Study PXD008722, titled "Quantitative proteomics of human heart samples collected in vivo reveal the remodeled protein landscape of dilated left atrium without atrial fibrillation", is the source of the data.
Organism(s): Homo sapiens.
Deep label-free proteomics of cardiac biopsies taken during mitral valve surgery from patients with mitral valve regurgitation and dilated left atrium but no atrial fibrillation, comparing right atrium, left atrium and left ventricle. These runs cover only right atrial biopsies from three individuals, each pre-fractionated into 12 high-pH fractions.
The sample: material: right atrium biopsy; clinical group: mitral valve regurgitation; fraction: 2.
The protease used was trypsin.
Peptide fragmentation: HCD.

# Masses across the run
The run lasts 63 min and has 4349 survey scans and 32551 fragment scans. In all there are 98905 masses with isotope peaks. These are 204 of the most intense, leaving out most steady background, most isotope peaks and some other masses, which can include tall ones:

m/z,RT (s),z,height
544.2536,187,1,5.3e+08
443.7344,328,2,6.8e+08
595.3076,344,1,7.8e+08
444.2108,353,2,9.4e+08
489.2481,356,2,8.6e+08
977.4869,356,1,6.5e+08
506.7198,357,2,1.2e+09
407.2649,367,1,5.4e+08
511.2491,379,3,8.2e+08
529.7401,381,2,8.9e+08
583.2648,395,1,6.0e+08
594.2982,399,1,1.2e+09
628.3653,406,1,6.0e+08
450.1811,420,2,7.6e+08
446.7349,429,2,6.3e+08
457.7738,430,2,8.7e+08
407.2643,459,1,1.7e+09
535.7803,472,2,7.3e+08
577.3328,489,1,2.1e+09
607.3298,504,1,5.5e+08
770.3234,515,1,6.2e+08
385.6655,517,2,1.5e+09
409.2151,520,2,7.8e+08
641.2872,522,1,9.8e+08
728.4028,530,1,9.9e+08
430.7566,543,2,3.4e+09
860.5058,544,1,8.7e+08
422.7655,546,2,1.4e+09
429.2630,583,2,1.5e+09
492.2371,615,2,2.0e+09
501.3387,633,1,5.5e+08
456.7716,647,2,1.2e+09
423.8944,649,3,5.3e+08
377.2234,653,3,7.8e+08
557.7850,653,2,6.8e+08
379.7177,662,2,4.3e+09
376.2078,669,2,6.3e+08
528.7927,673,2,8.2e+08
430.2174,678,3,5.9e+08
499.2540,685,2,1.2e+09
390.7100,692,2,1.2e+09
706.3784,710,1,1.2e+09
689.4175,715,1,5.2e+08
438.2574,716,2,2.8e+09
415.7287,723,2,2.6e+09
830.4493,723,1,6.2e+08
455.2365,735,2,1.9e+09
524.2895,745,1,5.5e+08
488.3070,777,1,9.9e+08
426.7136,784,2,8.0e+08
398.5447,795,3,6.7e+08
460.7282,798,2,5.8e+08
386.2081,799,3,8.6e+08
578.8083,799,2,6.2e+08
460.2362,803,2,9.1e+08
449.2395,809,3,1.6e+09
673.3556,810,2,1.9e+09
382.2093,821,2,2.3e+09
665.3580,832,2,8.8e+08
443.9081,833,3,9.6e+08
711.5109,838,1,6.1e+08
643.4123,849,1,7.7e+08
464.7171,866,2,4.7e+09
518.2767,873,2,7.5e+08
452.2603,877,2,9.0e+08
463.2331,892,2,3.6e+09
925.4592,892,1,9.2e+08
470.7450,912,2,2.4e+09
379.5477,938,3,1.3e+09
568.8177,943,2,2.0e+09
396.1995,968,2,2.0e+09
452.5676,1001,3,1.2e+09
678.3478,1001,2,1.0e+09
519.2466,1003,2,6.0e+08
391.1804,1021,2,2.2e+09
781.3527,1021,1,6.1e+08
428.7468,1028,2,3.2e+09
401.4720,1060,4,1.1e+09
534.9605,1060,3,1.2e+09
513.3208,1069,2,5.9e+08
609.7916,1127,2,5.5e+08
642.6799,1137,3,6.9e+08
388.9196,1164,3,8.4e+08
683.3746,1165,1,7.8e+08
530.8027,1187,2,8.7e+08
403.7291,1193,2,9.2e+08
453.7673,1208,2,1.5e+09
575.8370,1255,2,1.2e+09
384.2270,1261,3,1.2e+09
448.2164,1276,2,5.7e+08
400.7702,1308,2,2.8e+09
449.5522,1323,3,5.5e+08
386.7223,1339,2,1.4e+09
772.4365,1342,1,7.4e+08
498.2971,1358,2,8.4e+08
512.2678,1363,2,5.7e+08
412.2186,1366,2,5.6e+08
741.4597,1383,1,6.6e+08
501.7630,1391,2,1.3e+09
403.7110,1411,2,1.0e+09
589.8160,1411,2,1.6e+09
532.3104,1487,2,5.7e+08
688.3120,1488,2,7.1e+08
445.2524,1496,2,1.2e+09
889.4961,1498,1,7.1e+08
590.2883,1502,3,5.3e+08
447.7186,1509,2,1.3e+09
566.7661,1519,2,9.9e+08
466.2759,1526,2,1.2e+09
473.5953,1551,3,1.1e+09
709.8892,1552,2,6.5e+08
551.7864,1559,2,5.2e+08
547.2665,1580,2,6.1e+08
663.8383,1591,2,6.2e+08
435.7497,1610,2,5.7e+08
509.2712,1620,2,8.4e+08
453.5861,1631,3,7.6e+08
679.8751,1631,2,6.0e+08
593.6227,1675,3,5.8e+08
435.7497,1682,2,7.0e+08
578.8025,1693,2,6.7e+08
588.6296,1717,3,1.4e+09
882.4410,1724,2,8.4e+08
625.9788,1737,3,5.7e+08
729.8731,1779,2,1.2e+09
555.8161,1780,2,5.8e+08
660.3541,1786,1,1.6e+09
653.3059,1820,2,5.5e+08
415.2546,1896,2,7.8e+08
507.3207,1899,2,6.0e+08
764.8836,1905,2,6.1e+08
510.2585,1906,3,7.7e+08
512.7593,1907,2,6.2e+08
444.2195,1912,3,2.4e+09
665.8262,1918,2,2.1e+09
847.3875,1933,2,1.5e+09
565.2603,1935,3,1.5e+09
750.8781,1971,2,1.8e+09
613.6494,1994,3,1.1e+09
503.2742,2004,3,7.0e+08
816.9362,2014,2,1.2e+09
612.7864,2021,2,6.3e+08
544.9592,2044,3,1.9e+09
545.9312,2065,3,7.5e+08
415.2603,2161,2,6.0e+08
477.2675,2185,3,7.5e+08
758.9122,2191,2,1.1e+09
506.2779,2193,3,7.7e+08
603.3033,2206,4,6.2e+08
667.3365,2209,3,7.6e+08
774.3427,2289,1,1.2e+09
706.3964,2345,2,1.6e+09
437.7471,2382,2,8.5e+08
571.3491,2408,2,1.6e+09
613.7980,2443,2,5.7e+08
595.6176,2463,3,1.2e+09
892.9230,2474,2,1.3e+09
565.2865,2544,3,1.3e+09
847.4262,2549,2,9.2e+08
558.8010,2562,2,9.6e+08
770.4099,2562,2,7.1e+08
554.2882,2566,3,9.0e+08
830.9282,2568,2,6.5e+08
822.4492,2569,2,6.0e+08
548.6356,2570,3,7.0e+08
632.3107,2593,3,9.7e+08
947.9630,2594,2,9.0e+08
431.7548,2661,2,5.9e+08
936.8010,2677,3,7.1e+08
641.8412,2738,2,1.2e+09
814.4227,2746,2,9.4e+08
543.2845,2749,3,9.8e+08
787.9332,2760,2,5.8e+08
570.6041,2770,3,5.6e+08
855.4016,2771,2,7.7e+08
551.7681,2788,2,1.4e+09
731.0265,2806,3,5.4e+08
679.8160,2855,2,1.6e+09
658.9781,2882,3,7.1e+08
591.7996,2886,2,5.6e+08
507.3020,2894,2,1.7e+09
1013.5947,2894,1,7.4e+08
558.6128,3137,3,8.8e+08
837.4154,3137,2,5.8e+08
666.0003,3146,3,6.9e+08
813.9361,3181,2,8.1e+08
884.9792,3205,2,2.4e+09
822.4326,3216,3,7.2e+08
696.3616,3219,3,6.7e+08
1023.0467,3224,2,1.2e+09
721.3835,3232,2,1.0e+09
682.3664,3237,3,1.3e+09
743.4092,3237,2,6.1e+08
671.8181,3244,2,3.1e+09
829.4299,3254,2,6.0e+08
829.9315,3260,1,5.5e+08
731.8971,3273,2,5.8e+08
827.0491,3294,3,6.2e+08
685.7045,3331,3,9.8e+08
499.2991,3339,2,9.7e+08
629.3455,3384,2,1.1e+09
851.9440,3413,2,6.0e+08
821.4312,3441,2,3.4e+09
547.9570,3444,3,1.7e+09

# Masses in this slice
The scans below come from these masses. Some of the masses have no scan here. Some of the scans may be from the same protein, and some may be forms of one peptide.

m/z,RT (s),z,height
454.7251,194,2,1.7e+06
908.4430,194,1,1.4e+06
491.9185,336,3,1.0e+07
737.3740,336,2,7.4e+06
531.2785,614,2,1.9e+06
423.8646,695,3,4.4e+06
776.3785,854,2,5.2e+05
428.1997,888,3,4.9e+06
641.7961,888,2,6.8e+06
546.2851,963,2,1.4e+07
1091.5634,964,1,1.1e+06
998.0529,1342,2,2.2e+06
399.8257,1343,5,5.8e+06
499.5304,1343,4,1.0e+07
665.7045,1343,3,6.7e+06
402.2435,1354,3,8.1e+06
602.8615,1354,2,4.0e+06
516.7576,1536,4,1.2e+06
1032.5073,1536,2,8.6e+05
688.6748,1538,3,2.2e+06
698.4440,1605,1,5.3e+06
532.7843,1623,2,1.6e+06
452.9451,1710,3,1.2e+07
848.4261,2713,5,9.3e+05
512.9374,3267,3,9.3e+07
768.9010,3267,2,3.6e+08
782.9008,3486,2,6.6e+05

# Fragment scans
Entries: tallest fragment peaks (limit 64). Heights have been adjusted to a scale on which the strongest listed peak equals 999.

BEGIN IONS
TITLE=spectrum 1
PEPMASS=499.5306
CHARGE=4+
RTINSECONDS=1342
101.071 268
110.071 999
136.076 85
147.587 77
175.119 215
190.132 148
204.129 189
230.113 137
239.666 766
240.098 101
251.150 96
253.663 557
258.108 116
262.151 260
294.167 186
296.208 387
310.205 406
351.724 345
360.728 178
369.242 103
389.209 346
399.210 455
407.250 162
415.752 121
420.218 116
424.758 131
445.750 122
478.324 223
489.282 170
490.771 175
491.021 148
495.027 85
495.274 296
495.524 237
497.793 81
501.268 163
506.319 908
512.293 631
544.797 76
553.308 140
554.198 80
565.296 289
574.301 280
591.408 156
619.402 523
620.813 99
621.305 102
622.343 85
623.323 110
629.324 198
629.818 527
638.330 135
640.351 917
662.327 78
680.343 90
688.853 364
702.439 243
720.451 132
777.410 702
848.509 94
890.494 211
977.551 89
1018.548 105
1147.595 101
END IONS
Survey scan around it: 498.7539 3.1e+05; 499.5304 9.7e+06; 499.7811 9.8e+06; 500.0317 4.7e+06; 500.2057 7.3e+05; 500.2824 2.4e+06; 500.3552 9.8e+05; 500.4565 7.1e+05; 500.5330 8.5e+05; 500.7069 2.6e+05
Fragment annotation: 175.12 y1; 262.15 y2; 399.21 y3; 512.29 y4; 640.35 y5; 777.41 y6; 389.21 y6²⁺; 890.49 y7; 445.75 y7²⁺; 1018.55 y8; 1147.60 y9; 574.30 y9²⁺; 638.33 y10²⁺; 688.85 y11²⁺; 294.17 b2; 147.59 b2²⁺; 407.25 b3; 204.13 b3²⁺; 506.32 b4; 253.66 b4²⁺; 619.40 b5; 310.21 b5²⁺; 720.45 b6; 360.73 b6²⁺; 848.51 b7; 424.76 b7²⁺; 977.55 b8; 489.28 b8²⁺; 553.31 b9²⁺; 495.27 b12³⁺; 622.34 y5-H2O; 623.32 y5-NH3; 501.27 y8-NH3²⁺; 565.30 y9-H2O²⁺; 629.32 y10-H2O²⁺; 629.82 y10-NH3²⁺; 680.34 y11-NH3²⁺; 702.44 b6-H2O; 351.72 b6-H2O²⁺; 415.75 b7-H2O²⁺; 544.80 b9-NH3²⁺; 478.32 a4; 591.41 a5; 495.03 parent-H2O⁴⁺; 230.11 internal-TQ; 240.10 internal-QE-H2O; 251.15 internal-LH; 258.11 internal-QE; 101.07 imm. Q; 110.07 imm. H
Best candidate: HRLVLTQEQLHQLHSR
Probability: 99%
Close rivals: n/a

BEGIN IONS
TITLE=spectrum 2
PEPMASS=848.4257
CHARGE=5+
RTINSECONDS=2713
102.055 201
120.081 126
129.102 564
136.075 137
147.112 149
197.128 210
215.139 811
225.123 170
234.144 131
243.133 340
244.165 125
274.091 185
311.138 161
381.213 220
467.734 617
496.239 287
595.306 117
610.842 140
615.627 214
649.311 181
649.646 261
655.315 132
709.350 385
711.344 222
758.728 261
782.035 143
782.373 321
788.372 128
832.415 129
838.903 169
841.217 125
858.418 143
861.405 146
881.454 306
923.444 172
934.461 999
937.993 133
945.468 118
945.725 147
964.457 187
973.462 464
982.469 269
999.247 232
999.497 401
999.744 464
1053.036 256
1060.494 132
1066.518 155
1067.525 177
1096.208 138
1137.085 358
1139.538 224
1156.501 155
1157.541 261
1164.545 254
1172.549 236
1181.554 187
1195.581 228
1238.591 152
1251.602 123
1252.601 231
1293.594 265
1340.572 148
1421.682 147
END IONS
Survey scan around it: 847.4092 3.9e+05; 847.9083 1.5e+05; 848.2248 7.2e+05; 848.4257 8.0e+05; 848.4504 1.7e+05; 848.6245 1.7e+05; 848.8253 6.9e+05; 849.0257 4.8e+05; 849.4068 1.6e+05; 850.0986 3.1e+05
Fragment annotation: 147.11 y1; 234.14 y2; 381.21 y3; 496.24 y4; 595.31 y5; 709.35 y6; 934.46 y8; 467.73 y8²⁺; 1164.55 y10; 1293.59 y11; 1421.68 y12; 711.34 y12²⁺; 881.45 y15²⁺; 937.99 y16²⁺; 1053.04 y18²⁺; 1137.09 y20²⁺; 243.13 b2; 1157.54 b10; 982.47 b17²⁺; 655.32 b17³⁺; 1066.52 b19²⁺; 1181.55 b21²⁺; 129.10 y1-H2O; 225.12 b2-H2O; 1139.54 b10-H2O; 1238.59 b11-H2O; 858.42 b15-H2O²⁺; 973.46 b17-H2O²⁺; 1172.55 b21-H2O²⁺; 102.06 a1; 215.14 a2; 120.08 imm. F
Best candidate: ELDTAIRENDVKPDHETPATEIVQLKETEPQNVDFSK picked at isotope +2
Probability: 90%
Close rivals: n/a

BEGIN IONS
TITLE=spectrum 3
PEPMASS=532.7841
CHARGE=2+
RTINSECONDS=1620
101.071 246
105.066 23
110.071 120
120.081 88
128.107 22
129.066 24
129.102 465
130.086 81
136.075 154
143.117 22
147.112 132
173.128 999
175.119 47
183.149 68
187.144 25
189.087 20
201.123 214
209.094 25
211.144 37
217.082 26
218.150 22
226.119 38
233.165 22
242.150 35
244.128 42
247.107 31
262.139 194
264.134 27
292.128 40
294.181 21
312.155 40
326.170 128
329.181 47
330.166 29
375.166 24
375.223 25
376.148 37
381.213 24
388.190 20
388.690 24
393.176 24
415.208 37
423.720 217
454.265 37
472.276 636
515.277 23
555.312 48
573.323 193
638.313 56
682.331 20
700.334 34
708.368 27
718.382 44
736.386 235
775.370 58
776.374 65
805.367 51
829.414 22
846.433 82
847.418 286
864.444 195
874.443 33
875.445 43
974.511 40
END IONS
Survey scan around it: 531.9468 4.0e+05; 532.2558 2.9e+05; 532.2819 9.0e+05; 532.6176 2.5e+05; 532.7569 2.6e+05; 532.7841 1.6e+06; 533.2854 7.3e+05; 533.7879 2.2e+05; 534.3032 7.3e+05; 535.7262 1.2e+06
Fragment annotation: 147.11 y1; 262.14 y2; 375.22 y3; 472.28 y4; 573.32 y5; 736.39 y6; 864.44 y7; 201.12 b2; 329.18 b3; 129.10 y1-H2O; 130.09 y1-NH3; 244.13 y2-H2O; 454.27 y4-H2O; 555.31 y5-H2O; 846.43 y7-H2O; 847.42 y7-NH3; 423.72 y7-H2O²⁺; 312.16 b3-NH3; 173.13 a2; 183.15 internal-PI-CO; 211.14 internal-PI; 242.15 internal-LQ; 264.13 internal-QY-CO; 292.13 internal-QY; 326.17 internal-PID; 375.17 internal-QYT-H2O; 393.18 internal-QYT; 101.07 imm. Q; 136.08 imm. Y
Best candidate: SLQYTPIDK
Probability: 99%
Close rivals: n/a
Probably co-isolated: YKDTIVVHAGESFK [z=3] - 294.18 y2; 381.21 y3; 638.31 y6; 775.37 y7; 874.44 y8

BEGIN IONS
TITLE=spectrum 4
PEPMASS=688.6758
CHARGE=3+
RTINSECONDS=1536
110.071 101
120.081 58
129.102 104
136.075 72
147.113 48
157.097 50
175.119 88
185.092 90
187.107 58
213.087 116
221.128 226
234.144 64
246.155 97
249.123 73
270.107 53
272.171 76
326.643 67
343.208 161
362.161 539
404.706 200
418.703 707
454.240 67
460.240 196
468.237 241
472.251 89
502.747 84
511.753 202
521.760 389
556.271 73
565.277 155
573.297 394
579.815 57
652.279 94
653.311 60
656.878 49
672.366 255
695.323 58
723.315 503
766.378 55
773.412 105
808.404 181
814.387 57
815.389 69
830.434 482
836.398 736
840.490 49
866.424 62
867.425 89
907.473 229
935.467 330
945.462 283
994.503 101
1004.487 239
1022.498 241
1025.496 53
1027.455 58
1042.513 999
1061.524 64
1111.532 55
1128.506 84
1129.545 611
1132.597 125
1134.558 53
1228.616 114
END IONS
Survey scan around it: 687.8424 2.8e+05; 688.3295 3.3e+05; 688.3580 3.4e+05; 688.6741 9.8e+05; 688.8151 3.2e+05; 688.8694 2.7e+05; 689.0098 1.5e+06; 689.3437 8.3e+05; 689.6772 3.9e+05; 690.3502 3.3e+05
Fragment annotation: 175.12 y1; 272.17 y2; 343.21 y3; 472.25 y4; 573.30 y5; 672.37 y6; 773.41 y7; 830.43 y8; 945.46 y9; 1042.51 y10; 521.76 y10²⁺; 1129.55 y11; 565.28 y11²⁺; 1228.62 y12; 652.28 b6; 326.64 b6²⁺; 723.32 b7; 362.16 b7²⁺; 836.40 b8; 418.70 b8²⁺; 935.47 b9; 468.24 b9²⁺; 1022.50 b10; 511.75 b10²⁺; 454.24 y4-H2O; 556.27 y5-NH3; 1025.50 y10-NH3; 1111.53 y11-H2O; 1004.49 b10-H2O; 502.75 b10-H2O²⁺; 695.32 a7; 808.40 a8; 907.47 a9; 994.50 a10; 157.10 internal-SP-CO; 185.09 internal-SP; 187.11 internal-VS; 213.09 internal-PD; 270.11 internal-PDG; 110.07 imm. H
Best candidate: HRDGGEALVSPDGTVTEAPR
Probability: 99%
Close rivals: n/a

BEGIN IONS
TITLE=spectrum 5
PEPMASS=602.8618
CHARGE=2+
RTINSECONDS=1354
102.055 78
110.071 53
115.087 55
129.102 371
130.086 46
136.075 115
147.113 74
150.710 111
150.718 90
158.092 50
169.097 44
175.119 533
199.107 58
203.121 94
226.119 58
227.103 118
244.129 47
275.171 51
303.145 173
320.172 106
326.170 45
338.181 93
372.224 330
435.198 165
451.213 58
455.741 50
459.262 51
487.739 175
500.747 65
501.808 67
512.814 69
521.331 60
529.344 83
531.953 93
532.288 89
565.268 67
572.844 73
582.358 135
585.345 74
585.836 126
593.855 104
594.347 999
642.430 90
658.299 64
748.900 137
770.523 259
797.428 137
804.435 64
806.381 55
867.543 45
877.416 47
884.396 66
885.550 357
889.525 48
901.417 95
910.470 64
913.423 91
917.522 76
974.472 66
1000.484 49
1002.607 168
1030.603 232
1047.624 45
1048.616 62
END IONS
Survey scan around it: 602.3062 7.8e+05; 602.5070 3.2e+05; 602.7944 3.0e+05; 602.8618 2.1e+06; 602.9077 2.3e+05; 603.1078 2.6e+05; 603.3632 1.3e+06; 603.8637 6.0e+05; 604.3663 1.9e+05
Fragment annotation: 175.12 y1; 529.34 y4; 642.43 y5; 770.52 y6; 885.55 y7; 521.33 y8²⁺; 320.17 b2; 435.20 b3; 804.44 b6; 917.52 b7; 459.26 b7²⁺; 1030.60 b8; 158.09 y1-NH3; 867.54 y7-H2O; 512.81 y8-NH3²⁺; 303.15 b2-NH3; 889.53 a7; 1002.61 a8; 593.86 parent-H2O²⁺; 594.35 parent-NH3²⁺; 244.13 internal-DK; 136.08 imm. Y
Best candidate: YRDKIQLLR
Probability: 99%
Close rivals: n/a

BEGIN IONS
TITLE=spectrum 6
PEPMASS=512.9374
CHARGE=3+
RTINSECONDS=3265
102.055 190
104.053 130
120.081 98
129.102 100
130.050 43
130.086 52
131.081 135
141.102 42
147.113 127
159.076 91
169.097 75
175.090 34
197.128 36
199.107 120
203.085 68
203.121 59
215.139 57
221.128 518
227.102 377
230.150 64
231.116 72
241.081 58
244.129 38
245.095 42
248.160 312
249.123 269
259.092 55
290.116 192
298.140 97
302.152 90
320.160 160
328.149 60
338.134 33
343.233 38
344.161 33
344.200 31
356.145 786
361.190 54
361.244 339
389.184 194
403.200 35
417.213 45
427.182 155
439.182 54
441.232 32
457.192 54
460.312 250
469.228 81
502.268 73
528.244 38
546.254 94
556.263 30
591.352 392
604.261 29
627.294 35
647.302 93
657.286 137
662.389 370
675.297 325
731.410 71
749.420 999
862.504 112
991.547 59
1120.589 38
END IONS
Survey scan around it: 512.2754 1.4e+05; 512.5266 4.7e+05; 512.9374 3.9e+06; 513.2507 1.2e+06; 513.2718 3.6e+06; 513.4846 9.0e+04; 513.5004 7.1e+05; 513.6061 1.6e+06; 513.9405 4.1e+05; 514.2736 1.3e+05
Fragment annotation: 147.11 y1; 248.16 y2; 361.24 y3; 460.31 y4; 591.35 y5; 662.39 y6; 749.42 y7; 862.50 y8; 991.55 y9; 1120.59 y10; 249.12 b2; 320.16 b3; 417.21 b4; 546.25 b5; 675.30 b6; 129.10 y1-H2O; 130.09 y1-NH3; 230.15 y2-H2O; 343.23 y3-H2O; 731.41 y7-H2O; 231.12 b2-H2O; 302.15 b3-H2O; 528.24 b5-H2O; 657.29 b6-H2O; 221.13 a2; 647.30 a6; 131.08 internal-SA-CO; 141.10 internal-AP-CO; 159.08 internal-SA; 169.10 internal-AP; 175.09 internal-AM-CO; 197.13 internal-LT-H2O; 199.11 internal-PE-CO; 203.09 internal-AM; 215.14 internal-LT; 227.10 internal-PE; 241.08 internal-EE-H2O; 259.09 internal-EE; 290.12 internal-SAM; 298.14 internal-APE; 338.13 internal-PEE-H2O; 344.20 internal-MVL; 356.15 internal-PEE; 389.18 internal-SAMV; 403.20 internal-ISAM; 427.18 internal-APEE; 469.23 internal-PEEI; 556.26 internal-PEEIS; 627.29 internal-PEEISA; 102.06 imm. E; 104.05 imm. M; 120.08 imm. F
Best candidate: TFAPEEISAMVLTK
Probability: 99%
Close rivals: n/a

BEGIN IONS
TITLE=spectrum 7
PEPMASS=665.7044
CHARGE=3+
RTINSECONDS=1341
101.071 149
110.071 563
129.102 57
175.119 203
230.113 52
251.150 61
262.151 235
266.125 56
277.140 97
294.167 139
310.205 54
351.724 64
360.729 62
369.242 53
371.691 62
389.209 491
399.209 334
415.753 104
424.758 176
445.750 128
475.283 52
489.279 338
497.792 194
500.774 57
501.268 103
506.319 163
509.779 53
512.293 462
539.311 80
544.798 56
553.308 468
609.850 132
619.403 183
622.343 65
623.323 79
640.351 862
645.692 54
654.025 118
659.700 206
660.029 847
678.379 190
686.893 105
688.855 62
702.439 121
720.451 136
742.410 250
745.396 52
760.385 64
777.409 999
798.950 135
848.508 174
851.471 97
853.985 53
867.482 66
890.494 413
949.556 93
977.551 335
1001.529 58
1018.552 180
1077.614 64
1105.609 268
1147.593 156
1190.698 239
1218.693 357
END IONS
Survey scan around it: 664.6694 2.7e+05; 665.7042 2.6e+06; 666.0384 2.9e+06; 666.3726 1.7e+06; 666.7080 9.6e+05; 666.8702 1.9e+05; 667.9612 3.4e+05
Same neutral mass as scan 1, at another charge and at about the same time. Shared peaks include scan 1's y5, y6, y6²⁺, y7, y7²⁺, y8, y9 and y11²⁺.
Fragment annotation: 175.12 y1; 262.15 y2; 399.21 y3; 512.29 y4; 640.35 y5; 777.41 y6; 389.21 y6²⁺; 890.49 y7; 445.75 y7²⁺; 1018.55 y8; 509.78 y8²⁺; 1147.59 y9; 688.86 y11²⁺; 745.40 y12²⁺; 851.47 y14²⁺; 294.17 b2; 506.32 b4; 619.40 b5; 310.21 b5²⁺; 720.45 b6; 360.73 b6²⁺; 848.51 b7; 424.76 b7²⁺; 977.55 b8; 489.28 b8²⁺; 1105.61 b9; 553.31 b9²⁺; 1218.69 b10; 609.85 b10²⁺; 678.38 b11²⁺; 742.41 b12²⁺; 798.95 b13²⁺; 867.48 b14²⁺; 622.34 y5-H2O; 623.32 y5-NH3; 760.39 y6-NH3; 1001.53 y8-NH3; 500.77 y8-H2O²⁺; 501.27 y8-NH3²⁺; 277.14 b2-NH3; 702.44 b6-H2O; 351.72 b6-H2O²⁺; 415.75 b7-H2O²⁺; 544.80 b9-NH3²⁺; 949.56 a8; 1077.61 a9; 1190.70 a10; 659.70 parent-H2O³⁺; 660.03 parent-NH3³⁺; 230.11 internal-TQ; 251.15 internal-LH; 266.13 internal-HQ; 101.07 imm. Q; 110.07 imm. H
Best candidate: HRLVLTQEQLHQLHSR
Probability: 99%
Close rivals: n/a

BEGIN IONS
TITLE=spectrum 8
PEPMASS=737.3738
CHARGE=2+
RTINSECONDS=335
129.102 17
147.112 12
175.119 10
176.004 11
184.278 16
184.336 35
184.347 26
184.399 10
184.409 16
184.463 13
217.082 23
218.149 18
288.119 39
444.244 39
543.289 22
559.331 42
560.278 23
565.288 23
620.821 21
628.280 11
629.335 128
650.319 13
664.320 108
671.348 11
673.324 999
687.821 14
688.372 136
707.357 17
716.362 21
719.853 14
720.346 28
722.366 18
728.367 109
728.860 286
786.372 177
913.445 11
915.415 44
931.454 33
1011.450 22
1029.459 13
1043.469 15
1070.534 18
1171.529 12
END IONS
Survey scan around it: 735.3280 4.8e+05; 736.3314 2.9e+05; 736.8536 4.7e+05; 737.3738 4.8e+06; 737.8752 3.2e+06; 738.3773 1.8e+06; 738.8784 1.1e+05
Fragment annotation: 147.11 y1; 559.33 y4; 688.37 y5; 931.45 y7; 629.34 y10²⁺; 217.08 b2; 288.12 b3; 543.29 b5; 671.35 b6; 786.37 b7; 915.42 b8; 1043.47 b9; 1171.53 b10; 664.32 b11²⁺; 129.10 y1-H2O; 913.45 y7-H2O; 1070.53 y8-NH3; 620.82 y10-NH3²⁺; 728.37 parent-H2O²⁺; 728.86 parent-NH3²⁺
Best candidate: SEAVRQDEQQRK
Probability: 99%
Close rivals: n/a

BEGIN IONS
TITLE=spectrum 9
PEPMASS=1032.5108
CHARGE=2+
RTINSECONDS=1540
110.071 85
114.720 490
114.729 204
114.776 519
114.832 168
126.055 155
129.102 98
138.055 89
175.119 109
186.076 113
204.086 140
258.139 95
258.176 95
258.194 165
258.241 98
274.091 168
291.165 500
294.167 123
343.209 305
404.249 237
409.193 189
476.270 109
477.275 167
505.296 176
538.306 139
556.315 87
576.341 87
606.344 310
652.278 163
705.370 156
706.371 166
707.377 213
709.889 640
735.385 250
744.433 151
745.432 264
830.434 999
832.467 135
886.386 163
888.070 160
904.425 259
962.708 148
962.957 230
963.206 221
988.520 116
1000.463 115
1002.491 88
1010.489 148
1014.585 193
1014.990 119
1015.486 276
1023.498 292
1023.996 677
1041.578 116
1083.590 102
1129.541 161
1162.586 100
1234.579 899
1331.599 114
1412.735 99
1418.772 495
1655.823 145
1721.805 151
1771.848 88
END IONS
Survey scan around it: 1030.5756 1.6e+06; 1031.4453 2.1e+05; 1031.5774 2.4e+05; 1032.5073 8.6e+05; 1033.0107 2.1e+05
The same neutral mass as scan 4, at another charge and at about the same time. The peaks in common include that scan's b6, y1, y3, y8 and y11.
Fragment annotation: 175.12 y1; 343.21 y3; 830.43 y8; 1129.54 y11; 1412.74 y14; 1655.82 y17; 294.17 b2; 409.19 b3; 652.28 b6; 1234.58 b12; 1721.81 b17; 1023.50 parent-H2O²⁺; 1024.00 parent-NH3²⁺; 110.07 imm. H
Best candidate: HRDGGEALVSPDGTVTEAPR
Probability: 90%
Close rivals: n/a

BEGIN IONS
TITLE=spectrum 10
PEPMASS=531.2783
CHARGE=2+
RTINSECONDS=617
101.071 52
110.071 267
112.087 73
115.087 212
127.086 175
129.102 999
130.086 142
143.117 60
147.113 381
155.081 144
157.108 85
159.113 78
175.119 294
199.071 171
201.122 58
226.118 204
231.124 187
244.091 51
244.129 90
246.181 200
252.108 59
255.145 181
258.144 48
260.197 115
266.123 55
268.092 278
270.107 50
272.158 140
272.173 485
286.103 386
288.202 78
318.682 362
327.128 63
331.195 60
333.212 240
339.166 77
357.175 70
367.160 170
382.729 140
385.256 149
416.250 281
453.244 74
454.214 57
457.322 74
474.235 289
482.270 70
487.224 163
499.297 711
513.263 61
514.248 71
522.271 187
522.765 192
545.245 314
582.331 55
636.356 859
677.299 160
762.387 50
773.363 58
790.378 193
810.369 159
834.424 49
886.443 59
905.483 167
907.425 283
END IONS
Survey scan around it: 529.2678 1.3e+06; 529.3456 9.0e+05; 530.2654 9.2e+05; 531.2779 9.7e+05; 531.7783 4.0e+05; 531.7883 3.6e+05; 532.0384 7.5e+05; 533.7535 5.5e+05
Fragment annotation: 175.12 y1; 272.17 y2; 385.26 y3; 499.30 y4; 636.36 y5; 318.68 y5²⁺; 382.73 y6²⁺; 677.30 b6; 790.38 b7; 157.11 y1-H2O; 255.15 y2-NH3; 482.27 y4-NH3; 545.25 b5-H2O; 773.36 b7-NH3; 155.08 a2; 270.11 a3; 762.39 a7; 522.27 parent-H2O²⁺; 522.77 parent-NH3²⁺; 244.13 internal-DK; 252.11 internal-HN; 101.07 imm. Q; 110.07 imm. H; 112.09 imm. R-NH3
Best candidate: (-17.03)-QADKHNIPR
Probability: 99%
Close rivals: n/a

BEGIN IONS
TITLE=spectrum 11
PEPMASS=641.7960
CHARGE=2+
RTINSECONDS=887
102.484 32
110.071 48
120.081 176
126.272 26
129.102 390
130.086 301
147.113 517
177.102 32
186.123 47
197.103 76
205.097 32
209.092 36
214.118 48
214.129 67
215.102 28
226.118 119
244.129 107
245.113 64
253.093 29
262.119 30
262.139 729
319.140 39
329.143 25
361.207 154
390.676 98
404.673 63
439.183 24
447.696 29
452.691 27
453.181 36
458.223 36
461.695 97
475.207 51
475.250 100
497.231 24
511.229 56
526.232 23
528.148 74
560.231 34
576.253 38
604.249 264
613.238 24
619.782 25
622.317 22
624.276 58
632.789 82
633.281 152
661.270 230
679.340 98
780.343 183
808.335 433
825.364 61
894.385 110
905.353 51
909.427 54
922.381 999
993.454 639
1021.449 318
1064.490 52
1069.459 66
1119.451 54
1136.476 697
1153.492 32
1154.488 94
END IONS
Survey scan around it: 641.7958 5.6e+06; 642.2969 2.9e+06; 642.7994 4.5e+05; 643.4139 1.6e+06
Fragment annotation: 147.11 y1; 262.14 y2; 361.21 y3; 475.25 y4; 622.32 y5; 679.34 y6; 909.43 y8; 1069.46 y9; 214.13 b2; 475.21 b4; 604.25 b5; 661.27 b6; 808.34 b7; 404.67 b7²⁺; 922.38 b8; 461.70 b8²⁺; 1021.45 b9; 511.23 b9²⁺; 1136.48 b10; 129.10 y1-H2O; 130.09 y1-NH3; 244.13 y2-H2O; 245.11 y2-NH3; 458.22 y4-NH3; 526.23 y9-H2O²⁺; 197.10 b2-NH3; 905.35 b8-NH3; 452.69 b8-H2O²⁺; 453.18 b8-NH3²⁺; 1119.45 b10-NH3; 560.23 b10-NH3²⁺; 576.25 a5; 780.34 a7; 894.39 a8; 993.45 a9; 632.79 parent-H2O²⁺; 633.28 parent-NH3²⁺; 177.10 internal-GF-CO; 186.12 internal-NV-CO; 205.10 internal-GF; 214.12 internal-NV; 215.10 internal-VD; 262.12 internal-FN; 319.14 internal-GFN; 329.14 internal-NVD; 120.08 imm. F
Best candidate: GRC(+57.02)TEGFNVDK
Probability: 99%
Close rivals: n/a

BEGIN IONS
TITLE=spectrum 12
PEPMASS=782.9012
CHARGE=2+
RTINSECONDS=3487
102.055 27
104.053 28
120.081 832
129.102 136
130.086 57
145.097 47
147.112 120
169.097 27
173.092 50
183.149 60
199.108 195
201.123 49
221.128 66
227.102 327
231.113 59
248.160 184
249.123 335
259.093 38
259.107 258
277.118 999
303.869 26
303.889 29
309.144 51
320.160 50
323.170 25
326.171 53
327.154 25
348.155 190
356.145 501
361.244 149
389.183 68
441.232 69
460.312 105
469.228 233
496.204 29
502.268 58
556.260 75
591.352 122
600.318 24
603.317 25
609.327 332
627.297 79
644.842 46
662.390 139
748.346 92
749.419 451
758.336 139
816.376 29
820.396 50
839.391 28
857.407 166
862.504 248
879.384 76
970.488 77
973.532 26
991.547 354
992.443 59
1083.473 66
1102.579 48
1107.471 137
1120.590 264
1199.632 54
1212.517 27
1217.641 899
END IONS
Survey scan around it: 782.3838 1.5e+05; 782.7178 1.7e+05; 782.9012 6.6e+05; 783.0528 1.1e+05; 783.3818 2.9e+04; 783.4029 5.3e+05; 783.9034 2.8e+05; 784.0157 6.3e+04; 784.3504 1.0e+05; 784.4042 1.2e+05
Relative to scan 6, this peptide measures about 28.00 Da heavier. Shared peaks include scan 6's y3, y4, y5, y6, y7, y8, y9 and y10. Moved by the same mass: scan 6's b2 to 277.12, b3 to 348.16.
Fragment annotation: 147.11 y1; 248.16 y2; 361.24 y3; 460.31 y4; 591.35 y5; 662.39 y6; 749.42 y7; 862.50 y8; 991.55 y9; 1120.59 y10; 1217.64 y11; 609.33 y11²⁺; 644.84 y12²⁺; 277.12 b2; 348.16 b3; 816.38 b7; 129.10 y1-H2O; 130.09 y1-NH3; 973.53 y9-H2O; 1102.58 y10-H2O; 1199.63 y11-H2O; 600.32 y11-H2O²⁺; 259.11 b2-H2O; 102.06 a1; 249.12 a2; 320.16 a3; 169.10 internal-AP; 199.11 internal-PE-CO; 201.12 internal-IS; 227.10 internal-PE; 259.09 internal-EE; 356.15 internal-PEE; 389.18 internal-SAMV; 469.23 internal-PEEI; 556.26 internal-PEEIS; 627.30 internal-PEEISA; 104.05 imm. M; 120.08 imm. F
Best candidate: T(+27.99)FAPEEISAMVLTK
Probability: 55%
Close rivals: (+27.99)-TFAPEEISAMVLTK 30%
The site of the modification is ambiguous.

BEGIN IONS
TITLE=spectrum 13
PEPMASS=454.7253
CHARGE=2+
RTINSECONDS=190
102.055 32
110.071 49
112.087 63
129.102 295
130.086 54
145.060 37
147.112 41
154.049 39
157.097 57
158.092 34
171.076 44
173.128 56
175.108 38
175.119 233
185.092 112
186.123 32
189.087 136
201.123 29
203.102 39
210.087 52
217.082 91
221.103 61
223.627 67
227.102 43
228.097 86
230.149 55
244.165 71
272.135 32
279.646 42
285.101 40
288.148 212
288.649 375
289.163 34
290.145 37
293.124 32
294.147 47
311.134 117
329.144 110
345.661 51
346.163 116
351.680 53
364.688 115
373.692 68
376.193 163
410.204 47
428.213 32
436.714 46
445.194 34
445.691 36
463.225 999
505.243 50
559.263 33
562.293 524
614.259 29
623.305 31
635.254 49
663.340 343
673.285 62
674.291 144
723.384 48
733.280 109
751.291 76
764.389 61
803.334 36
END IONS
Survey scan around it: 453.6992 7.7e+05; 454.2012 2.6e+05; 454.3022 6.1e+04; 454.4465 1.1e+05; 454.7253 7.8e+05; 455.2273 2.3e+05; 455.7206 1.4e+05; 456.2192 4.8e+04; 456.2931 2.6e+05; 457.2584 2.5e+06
Fragment annotation: 175.12 y1; 289.16 y3; 376.19 y4; 463.23 y5; 562.29 y6; 663.34 y7; 764.39 y8; 145.06 b2; 158.09 y1-NH3; 272.14 y3-NH3; 373.69 y8-H2O²⁺; 228.10 b3-H2O; 329.14 b4-H2O; 428.21 b5-H2O; 171.08 internal-ST-H2O; 173.13 internal-TV-CO; 175.11 internal-TT-CO; 185.09 internal-TT-H2O; 189.09 internal-ST; 201.12 internal-TV; 203.10 internal-TT; 112.09 imm. R-NH3
Best candidate: GSTTVSSGGR
Probability: 99%
Close rivals: n/a

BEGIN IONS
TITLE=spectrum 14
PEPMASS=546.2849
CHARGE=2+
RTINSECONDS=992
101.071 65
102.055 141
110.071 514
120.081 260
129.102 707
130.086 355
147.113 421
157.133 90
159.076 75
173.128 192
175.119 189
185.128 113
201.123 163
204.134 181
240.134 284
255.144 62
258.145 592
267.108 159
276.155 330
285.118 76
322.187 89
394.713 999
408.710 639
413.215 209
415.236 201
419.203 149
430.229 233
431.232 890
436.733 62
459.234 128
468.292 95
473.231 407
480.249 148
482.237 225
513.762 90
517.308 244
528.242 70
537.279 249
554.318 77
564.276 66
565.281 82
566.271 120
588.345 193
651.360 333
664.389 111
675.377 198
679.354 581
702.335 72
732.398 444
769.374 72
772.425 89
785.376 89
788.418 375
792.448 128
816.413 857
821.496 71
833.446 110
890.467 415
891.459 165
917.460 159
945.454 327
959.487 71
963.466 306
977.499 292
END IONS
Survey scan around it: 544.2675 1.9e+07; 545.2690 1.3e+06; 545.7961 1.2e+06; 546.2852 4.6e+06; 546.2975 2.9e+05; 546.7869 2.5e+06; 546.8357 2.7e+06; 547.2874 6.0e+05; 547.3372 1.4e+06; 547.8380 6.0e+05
Fragment annotation: 147.11 y1; 276.16 y2; 413.22 y3; 415.24 y6²⁺; 419.20 b3; 566.27 b4; 679.35 b5; 816.41 b6; 408.71 b6²⁺; 945.45 b7; 473.23 b7²⁺; 129.10 y1-H2O; 130.09 y1-NH3; 258.15 y2-H2O; 651.36 a5; 788.42 a6; 917.46 a7; 537.28 parent-H2O²⁺; 554.32 internal-RFLH; 102.06 imm. E; 110.07 imm. H; 120.08 imm. F
Best candidate: FDRFLHEK
Probability: 99%
Close rivals: n/a
Probably co-isolated: LSGTGSAGATIR [z=2] - 175.12 y1; 201.12 b2; 517.31 y5; 588.35 y6; 675.38 y7; 702.34 b9; 732.40 y8; 833.45 y9; 890.47 y10; 977.50 y11

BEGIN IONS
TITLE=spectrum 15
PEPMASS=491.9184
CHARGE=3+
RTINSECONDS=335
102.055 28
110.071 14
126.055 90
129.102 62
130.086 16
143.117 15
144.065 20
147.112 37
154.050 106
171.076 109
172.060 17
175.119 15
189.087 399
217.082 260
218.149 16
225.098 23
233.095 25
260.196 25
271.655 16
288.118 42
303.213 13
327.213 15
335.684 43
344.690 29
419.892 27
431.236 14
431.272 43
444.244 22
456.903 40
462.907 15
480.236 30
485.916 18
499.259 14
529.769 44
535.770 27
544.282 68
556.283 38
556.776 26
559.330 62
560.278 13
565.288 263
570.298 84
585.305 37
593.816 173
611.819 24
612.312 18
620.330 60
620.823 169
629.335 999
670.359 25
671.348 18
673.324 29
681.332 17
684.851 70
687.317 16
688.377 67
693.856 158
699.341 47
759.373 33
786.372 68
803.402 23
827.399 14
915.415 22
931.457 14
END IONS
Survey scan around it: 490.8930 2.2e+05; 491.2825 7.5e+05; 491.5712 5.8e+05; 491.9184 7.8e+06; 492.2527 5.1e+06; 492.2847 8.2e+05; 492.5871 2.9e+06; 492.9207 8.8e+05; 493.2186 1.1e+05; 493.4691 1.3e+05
Same neutral mass as scan 8, in a different charge state and at about the same time. The peaks in common include scan 8's b6, b7, b8, y1, y4, y5, y7 and y10²⁺.
Fragment annotation: 147.11 y1; 303.21 y2; 431.27 y3; 559.33 y4; 688.38 y5; 344.69 y5²⁺; 803.40 y6; 931.46 y7; 544.28 y8²⁺; 593.82 y9²⁺; 629.34 y10²⁺; 419.89 y10³⁺; 693.86 y11²⁺; 462.91 y11³⁺; 217.08 b2; 288.12 b3; 671.35 b6; 786.37 b7; 915.42 b8; 129.10 y1-H2O; 130.09 y1-NH3; 271.66 y4-NH3²⁺; 670.36 y5-H2O; 335.68 y5-H2O²⁺; 535.77 y8-NH3²⁺; 585.31 y9-NH3²⁺; 620.33 y10-H2O²⁺; 620.82 y10-NH3²⁺; 684.85 y11-H2O²⁺; 189.09 a2; 485.92 parent-H2O³⁺; 327.21 internal-AVR; 499.26 internal-VRQD; 102.06 imm. E
Best candidate: SEAVRQDEQQRK
Probability: 99%
Close rivals: n/a

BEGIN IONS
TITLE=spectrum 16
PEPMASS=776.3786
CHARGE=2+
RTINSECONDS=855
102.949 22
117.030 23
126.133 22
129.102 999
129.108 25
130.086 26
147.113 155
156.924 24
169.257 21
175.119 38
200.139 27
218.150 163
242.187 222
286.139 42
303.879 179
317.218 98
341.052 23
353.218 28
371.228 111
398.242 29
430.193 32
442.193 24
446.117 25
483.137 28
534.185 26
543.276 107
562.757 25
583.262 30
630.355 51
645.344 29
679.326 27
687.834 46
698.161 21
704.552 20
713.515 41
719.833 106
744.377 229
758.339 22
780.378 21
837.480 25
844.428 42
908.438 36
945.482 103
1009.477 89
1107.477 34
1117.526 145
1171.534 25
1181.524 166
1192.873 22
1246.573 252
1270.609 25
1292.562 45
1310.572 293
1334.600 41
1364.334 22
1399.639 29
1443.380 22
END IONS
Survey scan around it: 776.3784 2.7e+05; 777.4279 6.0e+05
Fragment annotation: 147.11 y1; 218.15 y2; 317.22 y3; 630.36 y6; 908.44 y8; 1009.48 y9; 562.76 y10²⁺; 1181.52 y11; 1310.57 y12; 719.83 y13²⁺; 242.19 b2; 371.23 b3; 543.28 b5; 1107.48 b10; 1334.60 b12; 129.10 y1-H2O; 130.09 y1-NH3; 200.14 y2-H2O; 844.43 y8-CH4SO; 945.48 y9-CH4SO; 1117.53 y11-CH4SO; 1246.57 y12-CH4SO; 1292.56 y12-H2O; 687.83 y13-CH4SO²⁺; 353.22 b3-H2O; 758.34 b7-NH3; 1171.53 b11-CH4SO; 1270.61 b12-CH4SO; 744.38 parent-CH4SO²⁺; 430.19 internal-KEGD
Best candidate: LKEGDTMM(+15.99)GQQVAK
Probability: 70%
Close rivals: LKEGDTM(+15.99)MGQQVAK 30%
The site of the modification is ambiguous.

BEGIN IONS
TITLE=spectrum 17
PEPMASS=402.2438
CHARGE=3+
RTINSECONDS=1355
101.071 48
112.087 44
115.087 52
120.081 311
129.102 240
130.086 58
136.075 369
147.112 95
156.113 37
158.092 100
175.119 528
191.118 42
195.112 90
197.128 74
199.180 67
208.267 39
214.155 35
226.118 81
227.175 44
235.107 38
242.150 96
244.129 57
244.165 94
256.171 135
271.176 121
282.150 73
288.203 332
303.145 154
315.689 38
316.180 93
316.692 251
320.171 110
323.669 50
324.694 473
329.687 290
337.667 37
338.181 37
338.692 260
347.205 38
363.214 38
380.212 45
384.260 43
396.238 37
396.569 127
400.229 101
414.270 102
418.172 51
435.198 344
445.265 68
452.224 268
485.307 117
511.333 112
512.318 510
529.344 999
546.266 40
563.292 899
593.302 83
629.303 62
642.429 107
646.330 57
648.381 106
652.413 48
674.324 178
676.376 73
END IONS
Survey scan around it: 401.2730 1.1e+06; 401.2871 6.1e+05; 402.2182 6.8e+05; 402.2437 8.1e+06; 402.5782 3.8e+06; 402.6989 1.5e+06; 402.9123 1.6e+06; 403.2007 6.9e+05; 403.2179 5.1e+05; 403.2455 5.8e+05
Same neutral mass as scan 5, in a different charge state and at about the same time. The peaks in common include that scan's b2, b3, y1, y4 and y5.
Fragment annotation: 175.12 y1; 288.20 y2; 529.34 y4; 642.43 y5; 320.17 b2; 435.20 b3; 563.29 b4; 282.15 b4²⁺; 676.38 b5; 338.69 b5²⁺; 158.09 y1-NH3; 271.18 y2-NH3; 384.26 y3-NH3; 511.33 y4-H2O; 512.32 y4-NH3; 303.15 b2-NH3; 418.17 b3-NH3; 546.27 b4-NH3; 329.69 b5-H2O²⁺; 648.38 a5; 396.24 parent-H2O³⁺; 396.57 parent-NH3³⁺; 199.18 internal-LL-CO; 214.16 internal-IQ-CO; 227.18 internal-LL; 242.15 internal-IQ; 244.13 internal-DK; 400.23 internal-RDK; 101.07 imm. Q; 112.09 imm. R-NH3; 136.08 imm. Y
Best candidate: YRDKIQLLR
Probability: 99%
Close rivals: n/a

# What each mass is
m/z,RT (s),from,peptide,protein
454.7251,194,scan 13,GSTTVSSGGR,TRIM54
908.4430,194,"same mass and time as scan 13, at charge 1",GSTTVSSGGR,TRIM54
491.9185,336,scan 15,SEAVRQDEQQRK,RRBP1
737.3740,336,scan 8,SEAVRQDEQQRK,RRBP1
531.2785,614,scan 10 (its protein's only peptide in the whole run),(-17.03)-QADKHNIPR,GFM2 (rests on one peptide)
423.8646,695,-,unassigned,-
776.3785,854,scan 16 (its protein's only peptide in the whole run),LKEGDTMM(+15.99)GQQVAK (site uncertain),PTGR1 (rests on one peptide)
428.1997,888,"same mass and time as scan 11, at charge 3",GRC(+57.02)TEGFNVDK,VTN
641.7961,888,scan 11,GRC(+57.02)TEGFNVDK,VTN
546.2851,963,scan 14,FDRFLHEK,REEP5
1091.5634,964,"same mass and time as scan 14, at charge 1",FDRFLHEK,REEP5
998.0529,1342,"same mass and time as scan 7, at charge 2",HRLVLTQEQLHQLHSR,DCTN1
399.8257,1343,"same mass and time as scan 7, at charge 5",HRLVLTQEQLHQLHSR,DCTN1
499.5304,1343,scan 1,HRLVLTQEQLHQLHSR,DCTN1
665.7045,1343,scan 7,HRLVLTQEQLHQLHSR,DCTN1
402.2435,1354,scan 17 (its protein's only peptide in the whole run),YRDKIQLLR,ATPAF1 (rests on one peptide)
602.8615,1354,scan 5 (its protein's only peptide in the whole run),YRDKIQLLR,ATPAF1 (rests on one peptide)
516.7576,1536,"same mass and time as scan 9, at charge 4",HRDGGEALVSPDGTVTEAPR,AHCYL2
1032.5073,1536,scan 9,HRDGGEALVSPDGTVTEAPR,AHCYL2
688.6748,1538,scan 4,HRDGGEALVSPDGTVTEAPR,AHCYL2
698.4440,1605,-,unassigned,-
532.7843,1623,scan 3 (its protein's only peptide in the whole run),SLQYTPIDK,TNNI3K (rests on one peptide)
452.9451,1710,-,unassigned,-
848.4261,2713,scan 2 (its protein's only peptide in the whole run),ELDTAIRENDVKPDHETPATEIVQLKETEPQNVDFSK picked at isotope +2,PLEKHA5 (rests on one peptide)
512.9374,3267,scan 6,TFAPEEISAMVLTK,HSPA5
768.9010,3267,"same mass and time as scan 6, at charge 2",TFAPEEISAMVLTK,HSPA5
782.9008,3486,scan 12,T(+27.99)FAPEEISAMVLTK (site uncertain),HSPA5